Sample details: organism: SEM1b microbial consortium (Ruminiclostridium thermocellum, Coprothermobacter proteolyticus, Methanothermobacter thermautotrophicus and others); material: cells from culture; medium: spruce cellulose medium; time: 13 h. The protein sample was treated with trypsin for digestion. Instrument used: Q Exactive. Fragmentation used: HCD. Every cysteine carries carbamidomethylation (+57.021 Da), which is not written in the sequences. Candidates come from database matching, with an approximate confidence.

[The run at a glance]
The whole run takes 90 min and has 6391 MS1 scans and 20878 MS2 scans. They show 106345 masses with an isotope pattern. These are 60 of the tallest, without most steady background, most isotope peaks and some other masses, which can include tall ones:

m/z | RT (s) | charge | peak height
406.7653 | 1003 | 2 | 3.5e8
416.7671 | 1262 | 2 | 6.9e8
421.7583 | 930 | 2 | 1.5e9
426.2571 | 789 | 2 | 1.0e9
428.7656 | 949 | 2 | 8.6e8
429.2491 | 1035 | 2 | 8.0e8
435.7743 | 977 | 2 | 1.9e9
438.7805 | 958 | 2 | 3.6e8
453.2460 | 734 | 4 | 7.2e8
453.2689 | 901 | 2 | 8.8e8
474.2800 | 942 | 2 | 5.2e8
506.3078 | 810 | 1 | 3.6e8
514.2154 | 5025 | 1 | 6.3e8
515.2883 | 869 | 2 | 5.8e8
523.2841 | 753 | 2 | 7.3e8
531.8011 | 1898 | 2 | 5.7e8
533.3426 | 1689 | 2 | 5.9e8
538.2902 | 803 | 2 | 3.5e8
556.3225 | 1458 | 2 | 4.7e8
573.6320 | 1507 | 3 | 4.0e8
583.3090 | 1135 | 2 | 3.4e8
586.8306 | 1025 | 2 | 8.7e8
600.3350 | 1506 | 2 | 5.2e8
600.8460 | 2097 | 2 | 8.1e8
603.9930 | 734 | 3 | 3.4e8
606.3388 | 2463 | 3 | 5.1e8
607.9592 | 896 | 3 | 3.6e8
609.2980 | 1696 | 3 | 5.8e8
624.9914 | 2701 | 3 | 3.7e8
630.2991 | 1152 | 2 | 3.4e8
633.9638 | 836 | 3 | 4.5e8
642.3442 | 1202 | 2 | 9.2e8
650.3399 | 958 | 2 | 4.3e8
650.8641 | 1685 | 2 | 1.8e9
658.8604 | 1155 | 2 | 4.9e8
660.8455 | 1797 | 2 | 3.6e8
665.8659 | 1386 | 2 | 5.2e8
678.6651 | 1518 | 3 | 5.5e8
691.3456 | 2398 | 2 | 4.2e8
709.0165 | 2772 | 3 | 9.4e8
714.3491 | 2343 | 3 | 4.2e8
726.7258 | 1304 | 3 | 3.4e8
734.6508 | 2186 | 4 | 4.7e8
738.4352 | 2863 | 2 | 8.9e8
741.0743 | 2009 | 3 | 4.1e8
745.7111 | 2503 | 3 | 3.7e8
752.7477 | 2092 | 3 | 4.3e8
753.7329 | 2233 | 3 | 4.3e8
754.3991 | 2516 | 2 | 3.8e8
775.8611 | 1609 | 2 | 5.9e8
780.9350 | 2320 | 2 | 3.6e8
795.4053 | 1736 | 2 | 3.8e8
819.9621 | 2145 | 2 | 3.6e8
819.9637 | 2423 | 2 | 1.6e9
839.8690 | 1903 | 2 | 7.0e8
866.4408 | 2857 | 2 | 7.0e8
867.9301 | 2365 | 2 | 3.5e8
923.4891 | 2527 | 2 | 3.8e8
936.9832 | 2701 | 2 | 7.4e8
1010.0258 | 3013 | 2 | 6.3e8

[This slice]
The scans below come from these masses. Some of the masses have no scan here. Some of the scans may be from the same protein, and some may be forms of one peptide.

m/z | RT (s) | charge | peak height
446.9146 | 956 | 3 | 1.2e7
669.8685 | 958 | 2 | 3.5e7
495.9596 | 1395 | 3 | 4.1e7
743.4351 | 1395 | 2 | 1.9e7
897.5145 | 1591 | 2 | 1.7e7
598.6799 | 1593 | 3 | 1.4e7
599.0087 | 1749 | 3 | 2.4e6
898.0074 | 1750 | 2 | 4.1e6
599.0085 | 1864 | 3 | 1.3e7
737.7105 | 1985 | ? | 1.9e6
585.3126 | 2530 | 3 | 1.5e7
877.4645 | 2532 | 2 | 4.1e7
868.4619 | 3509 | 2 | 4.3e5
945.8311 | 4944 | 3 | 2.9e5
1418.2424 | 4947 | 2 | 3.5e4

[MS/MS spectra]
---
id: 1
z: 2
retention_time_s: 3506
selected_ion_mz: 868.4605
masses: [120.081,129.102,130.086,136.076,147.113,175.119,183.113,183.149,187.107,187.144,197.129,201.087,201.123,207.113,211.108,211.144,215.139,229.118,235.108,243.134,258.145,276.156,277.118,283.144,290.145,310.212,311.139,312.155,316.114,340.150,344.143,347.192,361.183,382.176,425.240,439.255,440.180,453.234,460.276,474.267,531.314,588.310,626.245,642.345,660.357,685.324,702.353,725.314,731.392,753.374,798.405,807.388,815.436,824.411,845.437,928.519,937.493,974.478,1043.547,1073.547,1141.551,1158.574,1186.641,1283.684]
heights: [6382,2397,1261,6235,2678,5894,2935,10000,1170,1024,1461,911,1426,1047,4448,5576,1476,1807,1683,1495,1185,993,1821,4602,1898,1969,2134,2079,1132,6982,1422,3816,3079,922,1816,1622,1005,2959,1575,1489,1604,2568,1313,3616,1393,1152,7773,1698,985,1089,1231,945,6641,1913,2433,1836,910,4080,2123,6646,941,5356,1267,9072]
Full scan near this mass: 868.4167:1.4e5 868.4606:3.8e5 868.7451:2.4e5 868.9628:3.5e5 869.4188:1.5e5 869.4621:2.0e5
Fragment assignments: y(12) (1283.68), b(3) (340.15), y(10) (1073.55), b(2)-18 (211.11), y(9) (974.48), y(3) (347.19), y(12)^2 (642.35), b(4) (453.23), y(1) (147.11), y(8) (845.44), y(1)-18 (129.10), a(3) (312.16), int PIV (310.21), a(4) (425.24), b(2) (229.12), int PIVE (439.26), y(5) (531.31), y(4) (460.28), a(2) (201.12), y(6) (660.36), y(11) (1186.64), y(1)-17 (130.09), y(2)-18 (258.15), y(2) (276.16), y(7) (731.39)
Possible sequences:
* EVE(-h2o)LPIVENAEAIAEK (prob. 80%)
* E(-h2o)VELPIVENAEAIAEK (prob. 5%)
The site of the modification is ambiguous.

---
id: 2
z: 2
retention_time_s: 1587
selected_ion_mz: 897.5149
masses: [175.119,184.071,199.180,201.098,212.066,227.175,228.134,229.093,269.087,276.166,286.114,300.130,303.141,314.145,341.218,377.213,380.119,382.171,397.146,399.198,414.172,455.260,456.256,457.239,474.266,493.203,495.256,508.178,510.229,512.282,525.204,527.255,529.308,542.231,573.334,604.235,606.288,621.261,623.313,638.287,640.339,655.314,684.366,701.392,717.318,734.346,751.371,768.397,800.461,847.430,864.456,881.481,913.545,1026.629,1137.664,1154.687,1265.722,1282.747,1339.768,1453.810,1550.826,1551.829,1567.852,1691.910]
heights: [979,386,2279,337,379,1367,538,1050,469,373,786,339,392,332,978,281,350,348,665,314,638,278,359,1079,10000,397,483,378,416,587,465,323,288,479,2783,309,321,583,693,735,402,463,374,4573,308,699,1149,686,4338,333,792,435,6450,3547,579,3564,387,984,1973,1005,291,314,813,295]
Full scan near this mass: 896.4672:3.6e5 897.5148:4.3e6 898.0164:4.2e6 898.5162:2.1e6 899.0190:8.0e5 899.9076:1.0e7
Fragment assignments: y(4) (474.27), y(8) (913.55), y(6) (701.39), y(7) (800.46), y(10) (1154.69), y(9) (1026.63), y(5) (573.33), a(2) (199.18), y(12) (1339.77), b(2) (227.18), b(7)-17 (751.37), y(4)-17 (457.24), int NN (229.09), y(13) (1453.81), y(11) (1282.75), y(1) (175.12), b(3) (341.22), y(14) (1567.85), b(8)-17 (864.46), int NNG (286.11), b(6)-17 (623.31), b(7) (768.40), int NNGQ (414.17), b(5) (512.28), y(10)-17 (1137.66), int IN (228.13), b(5)-17 (495.26), b(8) (881.48), b(6) (640.34), y(11)-17 (1265.72), y(6)-17 (684.37), y(2) (276.17), y(4)-18 (456.26), int NGQ (300.13), int NN-28 (201.10), int GQQ (314.15), int INNG (399.20), y(14)-17 isotope (1551.83), y(14)-17 (1550.83), y(3) (377.21), b(4) (455.26)
Possible sequences:
* LINNGQQILVQVPTTR (prob. 99%)

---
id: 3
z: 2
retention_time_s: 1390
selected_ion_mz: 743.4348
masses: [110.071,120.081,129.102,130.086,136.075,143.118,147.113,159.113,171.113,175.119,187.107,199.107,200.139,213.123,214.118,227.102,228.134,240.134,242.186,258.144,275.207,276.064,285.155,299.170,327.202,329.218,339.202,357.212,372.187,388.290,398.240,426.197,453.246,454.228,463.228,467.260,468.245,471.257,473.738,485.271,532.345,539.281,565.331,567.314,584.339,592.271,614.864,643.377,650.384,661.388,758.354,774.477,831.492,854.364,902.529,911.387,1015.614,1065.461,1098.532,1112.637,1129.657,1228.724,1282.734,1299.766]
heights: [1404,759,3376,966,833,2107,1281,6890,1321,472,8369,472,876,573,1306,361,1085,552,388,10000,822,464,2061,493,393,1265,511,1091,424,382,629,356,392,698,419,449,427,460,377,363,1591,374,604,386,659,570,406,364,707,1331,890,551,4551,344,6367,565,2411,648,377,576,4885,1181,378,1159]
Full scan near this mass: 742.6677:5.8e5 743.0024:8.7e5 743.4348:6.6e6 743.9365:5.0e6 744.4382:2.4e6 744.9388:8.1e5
Fragment assignments: b(3) (258.14), b(2) (187.11), a(2) (159.11), y(9) (902.53), y(11) (1129.66), y(8) (831.49), y(1)-18 (129.10), y(10) (1015.61), int VA-28 (143.12), int AVN (285.16), y(5) (532.35), y(6) (661.39), int VA (171.11), int VN (214.12), y(1) (147.11), a(4) (329.22), y(12) (1228.72), y(13) (1299.77), b(4) (357.21), int NL (228.13), y(1)-17 (130.09), int NL-28 (200.14), y(2) (275.21), y(13)^2 (650.38), b(5)-17 (454.23), b(6) (584.34), int AVNL (398.24), y(11)^2 (565.33), y(11)-17 (1112.64), b(3)-18 (240.13), y(7) (774.48), b(4)-18 (339.20), int NLA (299.17), b(5) (471.26), y(12)^2 (614.86), int VNL (327.20), b(5)-18 (453.25), int LK (242.19), b(6)-17 (567.31), y(3) (388.29), y(13)-17 (1282.73), y(6)-18 (643.38)
Possible sequences:
* SVAVNLAGIEGSLKK (prob. 99%)

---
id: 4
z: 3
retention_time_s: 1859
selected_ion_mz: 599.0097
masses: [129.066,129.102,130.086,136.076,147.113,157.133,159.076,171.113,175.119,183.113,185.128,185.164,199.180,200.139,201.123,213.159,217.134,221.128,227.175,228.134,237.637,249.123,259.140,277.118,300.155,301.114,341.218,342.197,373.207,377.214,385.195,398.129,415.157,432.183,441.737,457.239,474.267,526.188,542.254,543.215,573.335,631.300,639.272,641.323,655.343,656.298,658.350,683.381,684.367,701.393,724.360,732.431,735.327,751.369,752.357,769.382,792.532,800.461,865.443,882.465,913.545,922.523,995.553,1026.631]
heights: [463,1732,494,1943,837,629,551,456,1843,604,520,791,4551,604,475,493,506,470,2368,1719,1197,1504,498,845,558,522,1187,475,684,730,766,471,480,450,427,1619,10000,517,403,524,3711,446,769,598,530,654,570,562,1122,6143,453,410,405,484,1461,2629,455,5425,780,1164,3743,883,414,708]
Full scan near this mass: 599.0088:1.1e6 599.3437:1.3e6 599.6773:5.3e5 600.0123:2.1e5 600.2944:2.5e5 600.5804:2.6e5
Relative to scan 2, this peptide measures about 0.99 Da heavier. Recurring here: scan 2's y(1), y(3), y(4), y(5), y(6), y(7), y(8) and y(9). Shifted by that mass: that scan's b(6) to 641.32, b(7) to 769.38, b(8) to 882.47.
Fragment assignments: y(4) (474.27), y(6) (701.39), y(7) (800.46), a(2) (199.18), y(8) (913.55), y(5) (573.34), b(7) (769.38), b(2) (227.18), y(1) (175.12), int IN (228.13), y(4)-17 (457.24), b(7)-17 (752.36), y(4)^2 (237.64), b(3) (341.22), b(8) (882.47), y(6)-17 (684.37), int LV-28 (185.16), b(8)-17 (865.44), y(3) (377.21), y(9) (1026.63), int IN-28 (200.14), b(6) (641.32), y(6)-18 (683.38), int PTT (300.16), int N(deam)GQ (301.11), y(2)-17 (259.14), int LV (213.16), b(7)-18 (751.37), int NN(deam)GQ (415.16), y(6)-18^2 (342.20), b(9) (995.55)
Possible sequences:
* LINN(deam)GQQILVQVPTTR (prob. 75%)
* LINNGQ(deam)QILVQVPTTR (prob. 15%)
* LIN(deam)NGQQILVQVPTTR (prob. 5%)
The site of the modification is ambiguous.

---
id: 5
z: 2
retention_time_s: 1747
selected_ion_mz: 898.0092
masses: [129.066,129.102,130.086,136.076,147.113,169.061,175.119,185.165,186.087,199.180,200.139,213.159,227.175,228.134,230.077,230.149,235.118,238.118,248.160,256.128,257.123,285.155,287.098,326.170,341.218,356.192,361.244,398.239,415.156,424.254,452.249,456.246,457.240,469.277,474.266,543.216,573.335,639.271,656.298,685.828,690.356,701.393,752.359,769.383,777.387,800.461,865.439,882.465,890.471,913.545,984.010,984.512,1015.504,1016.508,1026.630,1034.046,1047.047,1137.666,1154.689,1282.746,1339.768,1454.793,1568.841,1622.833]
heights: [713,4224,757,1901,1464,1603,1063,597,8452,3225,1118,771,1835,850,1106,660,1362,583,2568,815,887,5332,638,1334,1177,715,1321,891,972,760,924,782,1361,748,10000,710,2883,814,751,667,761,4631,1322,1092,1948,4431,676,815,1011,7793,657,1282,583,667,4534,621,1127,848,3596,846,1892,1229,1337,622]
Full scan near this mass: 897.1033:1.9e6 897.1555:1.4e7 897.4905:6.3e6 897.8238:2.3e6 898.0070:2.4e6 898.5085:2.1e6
Relative to scan 2, this peptide measures about 0.99 Da heavier. Recurring here: scan 2's y(5), y(6), y(7), y(8), y(9), y(10), y(11) and y(12). Shifted by that mass: that scan's b(4) to 456.25, b(7) to 769.38, b(8) to 882.47, y(13) to 1454.79, y(14) to 1568.84.
Fragment assignments: y(4) (474.27), int GQ (186.09), y(8) (913.55), y(6) (701.39), y(9) (1026.63), y(7) (800.46), y(10) (1154.69), a(2) (199.18), y(5) (573.34), y(12) (1339.77), b(2) (227.18), y(4)-17 (457.24), y(14) (1568.84), b(7)-17 (752.36), y(13) (1454.79), b(3) (341.22), int IN-28 (200.14), int NN(deam) (230.08), b(7) (769.38), y(1) (175.12), int NN(deam)GQ (415.16), int QQ (257.12), int IN (228.13), y(10)-17 (1137.67), y(11) (1282.75), b(8) (882.47), b(4) (456.25), int LV (213.16), int VQVP (424.25), b(8)-17 (865.44), int NN(deam)G (287.10), int LV-28 (185.17)
Possible sequences:
* LINN(deam)GQQILVQVPTTR (prob. 99%)

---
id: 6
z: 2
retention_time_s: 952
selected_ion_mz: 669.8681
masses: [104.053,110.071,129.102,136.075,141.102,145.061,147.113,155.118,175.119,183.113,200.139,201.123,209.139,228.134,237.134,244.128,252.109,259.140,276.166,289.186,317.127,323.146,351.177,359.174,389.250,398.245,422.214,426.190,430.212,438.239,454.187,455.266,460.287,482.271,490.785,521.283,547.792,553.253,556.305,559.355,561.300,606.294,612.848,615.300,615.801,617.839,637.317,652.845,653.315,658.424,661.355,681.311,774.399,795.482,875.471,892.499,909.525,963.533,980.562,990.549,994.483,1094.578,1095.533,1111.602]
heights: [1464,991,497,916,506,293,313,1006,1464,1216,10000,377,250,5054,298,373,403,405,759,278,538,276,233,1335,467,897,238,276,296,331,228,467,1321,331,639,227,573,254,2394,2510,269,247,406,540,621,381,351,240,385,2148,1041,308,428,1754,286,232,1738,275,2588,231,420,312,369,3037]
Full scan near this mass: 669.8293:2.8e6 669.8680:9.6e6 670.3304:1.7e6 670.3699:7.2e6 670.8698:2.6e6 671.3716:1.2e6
Fragment assignments: a(2) (200.14), b(2) (228.13), y(10) (1111.60), y(9) (980.56), y(5) (559.36), y(10)^2 (556.31), y(6) (658.42), y(7) (795.48), y(8) (909.53), imm M (104.05), y(1) (175.12), b(3) (359.17), y(4) (460.29), parent-17^2 (661.36), imm H (110.07), y(7)^2 (398.25), y(2) (276.17), y(9)^2 (490.79), y(10)-17^2 (547.79), int MAN (317.13), y(3) (389.25), y(8)^2 (455.27), y(11)^2 (612.85), y(2)-17 (259.14), int NH (252.11), a(6) (653.32), y(9)-17^2 (482.27), y(10)-17 (1094.58), b(6) (681.31), int HV (237.13), b(4) (430.21), int ANH (323.15), y(9)-17 (963.53), int HV-28 (209.14), int ANHV (422.21), int NHV (351.18), y(8)-17 (892.50), int MANH (454.19)
Possible sequences:
* NIMANHVVAITR (prob. 99%)
Probable co-eluting peptide: SGVTGYDELQAAK (2+, m/z 669.83): b(2) (145.06), y(1) (147.11), b(3) (244.13), y(3) (289.19), y(7) (774.40), y(9) (994.48), y(10) (1095.53)

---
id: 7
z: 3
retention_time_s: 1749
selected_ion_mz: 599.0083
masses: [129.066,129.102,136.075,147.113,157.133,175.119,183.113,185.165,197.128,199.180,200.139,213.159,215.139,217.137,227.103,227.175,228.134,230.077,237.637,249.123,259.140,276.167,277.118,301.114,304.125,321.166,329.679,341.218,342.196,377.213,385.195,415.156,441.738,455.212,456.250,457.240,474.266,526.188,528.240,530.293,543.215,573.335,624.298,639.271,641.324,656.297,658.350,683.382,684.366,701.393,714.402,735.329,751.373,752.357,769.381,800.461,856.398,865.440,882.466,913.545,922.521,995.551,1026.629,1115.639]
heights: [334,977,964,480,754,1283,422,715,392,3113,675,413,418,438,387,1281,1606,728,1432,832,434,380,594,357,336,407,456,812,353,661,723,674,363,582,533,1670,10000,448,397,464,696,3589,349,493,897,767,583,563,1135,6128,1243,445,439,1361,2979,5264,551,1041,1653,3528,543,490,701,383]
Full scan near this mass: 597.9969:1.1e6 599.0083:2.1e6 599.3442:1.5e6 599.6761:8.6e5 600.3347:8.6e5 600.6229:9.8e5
Same neutral mass as scan 5, at another charge and at about the same time. Recurring here: that scan's b(8), y(1), y(4), y(5), y(6), y(7), y(8) and y(9).
Fragment assignments: y(4) (474.27), y(6) (701.39), y(7) (800.46), y(5) (573.34), y(8) (913.55), a(2) (199.18), b(7) (769.38), y(4)-17 (457.24), b(8) (882.47), int IN (228.13), y(4)^2 (237.64), b(7)-17 (752.36), y(1) (175.12), b(2) (227.18), y(6)-17 (684.37), b(8)-17 (865.44), b(6) (641.32), b(3) (341.22), int NN(deam) (230.08), int LV-28 (185.17), y(9) (1026.63), int IN-28 (200.14), int NN(deam)GQ (415.16), y(3) (377.21), y(6)-18 (683.38), b(9) (995.55), b(7)-18 (751.37), y(2)-17 (259.14), int LV (213.16), int VP (197.13), y(2) (276.17), int N(deam)GQ (301.11), y(6)-18^2 (342.20), b(6)-17 (624.30)
Possible sequences:
* LINN(deam)GQQILVQVPTTR (prob. 85%)
* LINNGQ(deam)QILVQVPTTR (prob. 10%)
The site of the modification is ambiguous.

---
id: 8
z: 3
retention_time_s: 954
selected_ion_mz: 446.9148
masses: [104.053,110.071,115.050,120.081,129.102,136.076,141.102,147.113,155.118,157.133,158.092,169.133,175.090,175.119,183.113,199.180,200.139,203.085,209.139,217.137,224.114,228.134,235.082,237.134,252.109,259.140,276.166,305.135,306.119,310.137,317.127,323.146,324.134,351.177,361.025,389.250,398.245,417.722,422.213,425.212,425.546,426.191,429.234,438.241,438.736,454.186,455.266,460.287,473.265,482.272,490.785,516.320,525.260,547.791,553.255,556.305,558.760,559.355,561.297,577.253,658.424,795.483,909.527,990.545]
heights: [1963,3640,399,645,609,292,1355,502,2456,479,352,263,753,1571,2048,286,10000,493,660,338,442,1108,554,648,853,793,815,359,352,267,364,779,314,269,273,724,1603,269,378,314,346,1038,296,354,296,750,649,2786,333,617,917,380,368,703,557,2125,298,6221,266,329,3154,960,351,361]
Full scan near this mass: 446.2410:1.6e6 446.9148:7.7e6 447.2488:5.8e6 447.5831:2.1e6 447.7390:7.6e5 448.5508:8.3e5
Same neutral mass as scan 6, in a different charge state and at about the same time. Recurring here: scan 6's y(5), y(6), y(7), y(7)^2, y(8), y(8)^2, y(9)^2 and y(10)^2.
Fragment assignments: a(2) (200.14), y(5) (559.36), imm H (110.07), y(6) (658.42), y(4) (460.29), y(10)^2 (556.31), imm M (104.05), y(7)^2 (398.25), y(1) (175.12), b(2) (228.13), y(7) (795.48), y(9)^2 (490.79), int NH (252.11), y(2) (276.17), y(2)-17 (259.14), int ANH (323.15), int MA-28 (175.09), int MANH (454.19), y(3) (389.25), y(10)-17^2 (547.79), int HV-28 (209.14), y(8)^2 (455.27), int HV (237.13), y(9)-17^2 (482.27), int MA (203.09), int NH-28 (224.11), int ANHV (422.21), int MAN (317.13), y(1)-17 (158.09), y(8) (909.53), int NHV (351.18)
Possible sequences:
* NIMANHVVAITR (prob. 99%)

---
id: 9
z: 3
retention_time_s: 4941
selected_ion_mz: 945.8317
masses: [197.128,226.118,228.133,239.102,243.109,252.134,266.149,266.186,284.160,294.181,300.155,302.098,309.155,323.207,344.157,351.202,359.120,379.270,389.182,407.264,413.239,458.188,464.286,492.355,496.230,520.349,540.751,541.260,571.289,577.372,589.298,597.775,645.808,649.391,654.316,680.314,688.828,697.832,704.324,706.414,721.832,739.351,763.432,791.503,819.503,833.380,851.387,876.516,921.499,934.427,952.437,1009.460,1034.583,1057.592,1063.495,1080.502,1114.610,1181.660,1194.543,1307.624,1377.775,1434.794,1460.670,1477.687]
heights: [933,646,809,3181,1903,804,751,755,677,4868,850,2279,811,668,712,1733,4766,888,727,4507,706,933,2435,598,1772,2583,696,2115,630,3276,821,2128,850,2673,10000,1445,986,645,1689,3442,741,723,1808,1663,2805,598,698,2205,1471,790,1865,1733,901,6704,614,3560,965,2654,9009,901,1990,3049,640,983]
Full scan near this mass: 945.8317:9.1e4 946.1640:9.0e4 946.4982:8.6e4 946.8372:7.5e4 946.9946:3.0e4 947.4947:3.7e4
Fragment assignments: b(11) (1194.54), y(10) (1057.59), int PPV (294.18), int PPVL (407.26), b(10) (1080.50), y(2) (239.10), int PPVLLE (649.39), int PPVLL (520.35), int PQTVD (541.26), int GAN (243.11), b(8) (952.44), int GPPV (351.20), b(9) (1009.46), b(6) (704.32), b(14)-18 (1477.69), y(11) (1114.61), b(12) (1307.62), int LEG (300.16), b(5) (589.30), int GLG (228.13), int GPP (252.13), b(8)-18 (934.43), b(3) (389.18), int TGAN (344.16), int LLEG (413.24), b(7) (851.39), b(5)-18 (571.29), b(7)-18 (833.38)
Possible sequences:
* YPQTVDFTGANLSTLLGPPVLLEGLGY (prob. 90%)

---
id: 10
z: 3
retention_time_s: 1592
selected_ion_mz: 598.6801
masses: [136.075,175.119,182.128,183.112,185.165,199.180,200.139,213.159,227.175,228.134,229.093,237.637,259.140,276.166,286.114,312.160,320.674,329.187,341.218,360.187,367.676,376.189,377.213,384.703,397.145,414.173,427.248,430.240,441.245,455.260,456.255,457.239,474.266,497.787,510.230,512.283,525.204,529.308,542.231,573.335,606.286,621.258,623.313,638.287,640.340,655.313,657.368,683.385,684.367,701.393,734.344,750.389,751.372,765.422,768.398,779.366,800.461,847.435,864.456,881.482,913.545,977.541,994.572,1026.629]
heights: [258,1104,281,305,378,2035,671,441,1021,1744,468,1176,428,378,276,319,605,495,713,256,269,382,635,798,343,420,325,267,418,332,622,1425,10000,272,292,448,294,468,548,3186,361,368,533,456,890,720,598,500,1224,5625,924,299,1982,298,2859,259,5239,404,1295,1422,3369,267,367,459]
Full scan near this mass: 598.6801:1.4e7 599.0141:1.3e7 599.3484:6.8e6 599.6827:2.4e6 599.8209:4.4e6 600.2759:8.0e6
The same neutral mass as scan 2, at another charge and at about the same time. Recurring here: that scan's y(2), y(3), y(4), y(5), y(6), y(7), y(8) and y(9).
Fragment assignments: y(4) (474.27), y(6) (701.39), y(7) (800.46), y(8) (913.55), y(5) (573.34), b(7) (768.40), a(2) (199.18), b(7)-17 (751.37), int IN (228.13), y(4)-17 (457.24), b(8) (881.48), b(8)-17 (864.46), y(6)-17 (684.37), y(4)^2 (237.64), y(1) (175.12), b(2) (227.18), b(6) (640.34), b(3) (341.22), int IN-28 (200.14), y(3) (377.21), y(4)-18 (456.26), b(6)-17 (623.31), y(6)-18 (683.39), int NN (229.09), y(9) (1026.63), b(5) (512.28), int LV (213.16), y(2)-17 (259.14), int NNGQ (414.17), y(2) (276.17), int LV-28 (185.17), b(9) (994.57), b(4) (455.26), b(7)-18 (750.39), int NNG (286.11), b(9)-17 (977.54), y(3)-17 (360.19)
Possible sequences:
* LINNGQQILVQVPTTR (prob. 99%)

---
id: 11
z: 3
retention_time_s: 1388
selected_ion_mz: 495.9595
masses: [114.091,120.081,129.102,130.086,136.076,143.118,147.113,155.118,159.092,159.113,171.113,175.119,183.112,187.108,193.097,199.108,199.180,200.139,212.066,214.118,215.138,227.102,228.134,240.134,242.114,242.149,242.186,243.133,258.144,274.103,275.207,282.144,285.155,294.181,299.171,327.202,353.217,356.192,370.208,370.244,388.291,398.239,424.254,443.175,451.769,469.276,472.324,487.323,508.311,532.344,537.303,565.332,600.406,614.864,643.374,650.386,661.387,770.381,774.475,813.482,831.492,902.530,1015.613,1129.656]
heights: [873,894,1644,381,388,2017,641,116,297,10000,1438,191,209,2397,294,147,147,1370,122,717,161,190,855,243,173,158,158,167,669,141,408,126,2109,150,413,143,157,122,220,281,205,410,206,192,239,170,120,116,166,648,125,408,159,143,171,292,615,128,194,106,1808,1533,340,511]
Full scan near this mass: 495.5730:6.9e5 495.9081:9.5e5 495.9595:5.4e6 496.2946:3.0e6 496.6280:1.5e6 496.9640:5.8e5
The same neutral mass as scan 3, at another charge and at about the same time. Shared peaks include scan 3's y(7), y(8), y(9), y(10), y(11), y(11)^2, y(12)^2 and y(13)^2.
Fragment assignments: a(2) (159.11), b(2) (187.11), int AVN (285.16), int VA-28 (143.12), y(8) (831.49), y(1)-18 (129.10), y(9) (902.53), int VA (171.11), int NL-28 (200.14), int NL (228.13), int VN (214.12), b(3) (258.14), y(5) (532.34), y(1) (147.11), y(6) (661.39), y(11) (1129.66), int NLA (299.17), int AVNL (398.24), y(2) (275.21), y(11)^2 (565.33), y(1)-17 (130.09), y(10) (1015.61), y(13)^2 (650.39), b(3)-18 (240.13), y(9)^2 (451.77), y(3) (388.29), y(7) (774.48), y(6)-18 (643.37), int IE (243.13), y(10)^2 (508.31), int IE-28 (215.14), int LAG (242.15), int LK (242.19), y(12)^2 (614.86), int VNL (327.20), int EGS (274.10), int NLAG (356.19), y(8)-18 (813.48)
Possible sequences:
* SVAVNLAGIEGSLKK (prob. 99%)

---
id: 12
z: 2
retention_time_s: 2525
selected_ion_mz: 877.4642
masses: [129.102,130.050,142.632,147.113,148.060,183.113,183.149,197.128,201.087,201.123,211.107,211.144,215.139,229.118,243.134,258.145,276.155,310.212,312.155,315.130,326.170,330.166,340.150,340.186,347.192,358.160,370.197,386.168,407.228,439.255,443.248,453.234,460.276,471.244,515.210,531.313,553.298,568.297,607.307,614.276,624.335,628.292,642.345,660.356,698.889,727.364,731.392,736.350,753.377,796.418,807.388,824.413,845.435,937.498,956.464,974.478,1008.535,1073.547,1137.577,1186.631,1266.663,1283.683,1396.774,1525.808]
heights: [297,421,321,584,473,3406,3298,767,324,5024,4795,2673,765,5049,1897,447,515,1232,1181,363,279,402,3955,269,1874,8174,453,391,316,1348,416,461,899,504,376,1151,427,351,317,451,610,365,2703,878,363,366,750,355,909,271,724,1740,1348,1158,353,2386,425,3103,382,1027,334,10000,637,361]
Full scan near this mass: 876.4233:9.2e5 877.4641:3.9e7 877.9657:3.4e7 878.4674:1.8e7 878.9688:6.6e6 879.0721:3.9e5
Fragment assignments: y(12) (1283.68), b(3) (358.16), b(2) (229.12), a(2) (201.12), b(2)-18 (211.11), b(3)-18 (340.15), int LP-28 (183.15), y(10) (1073.55), y(12)^2 (642.35), int LP (211.14), y(9) (974.48), int EL (243.13), y(3) (347.19), int VELP (439.26), y(8) (845.44), int PIV (310.21), y(5) (531.31), y(11) (1186.63), y(4) (460.28), y(6) (660.36), int EL-28 (215.14), y(7) (731.39), y(13) (1396.77), int PIVENA (624.34), y(1) (147.11), y(2) (276.16), b(4) (471.24), b(4)-18 (453.23), y(2)-18 (258.15), int PIVEN (553.30), y(4)-17 (443.25), a(3) (330.17), int NAEA (386.17), y(13)^2 (698.89), int ENA (315.13), y(14) (1525.81), y(9)-18 (956.46), b(5) (568.30), y(12)-17 (1266.66), int AE (201.09), y(1)-18 (129.10), int ELP (340.19)
Possible sequences:
* EVELPIVENAEAIAEK (prob. 99%)

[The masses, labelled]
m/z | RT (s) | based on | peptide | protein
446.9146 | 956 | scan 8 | NIMANHVVAITR | mrtB
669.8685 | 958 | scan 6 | NIMANHVVAITR | mrtB
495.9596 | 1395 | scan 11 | SVAVNLAGIEGSLKK | mrtB
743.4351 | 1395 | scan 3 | SVAVNLAGIEGSLKK | mrtB
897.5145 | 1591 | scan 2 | LINNGQQILVQVPTTR | mrtB
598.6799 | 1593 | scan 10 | LINNGQQILVQVPTTR | mrtB
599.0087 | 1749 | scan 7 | LINN(deam)GQQILVQVPTTR (site uncertain) | mrtB
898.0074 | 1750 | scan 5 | LINN(deam)GQQILVQVPTTR | mrtB
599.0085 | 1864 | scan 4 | LINN(deam)GQQILVQVPTTR (site uncertain) | mrtB
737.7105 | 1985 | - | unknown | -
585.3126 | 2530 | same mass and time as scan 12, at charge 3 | EVELPIVENAEAIAEK | mrtB
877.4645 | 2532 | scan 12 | EVELPIVENAEAIAEK | mrtB
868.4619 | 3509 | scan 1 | EVE(-h2o)LPIVENAEAIAEK (site uncertain) | mrtB
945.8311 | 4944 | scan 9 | YPQTVDFTGANLSTLLGPPVLLEGLGY | mrtB
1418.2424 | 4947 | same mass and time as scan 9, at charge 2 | YPQTVDFTGANLSTLLGPPVLLEGLGY | mrtB

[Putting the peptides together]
- Scans 1, 2, 3, 4, 5, 6, 7, 8, 9, 10, 11 and 12: 5 peptides of Methyl-coenzyme M reductase II subunit beta (mrtB, P21111, Methanothermobacter thermautotrophicus). These scans cover residues 45-59, 73-88, 105-120, 164-190 and 194-205 of its 443 residues.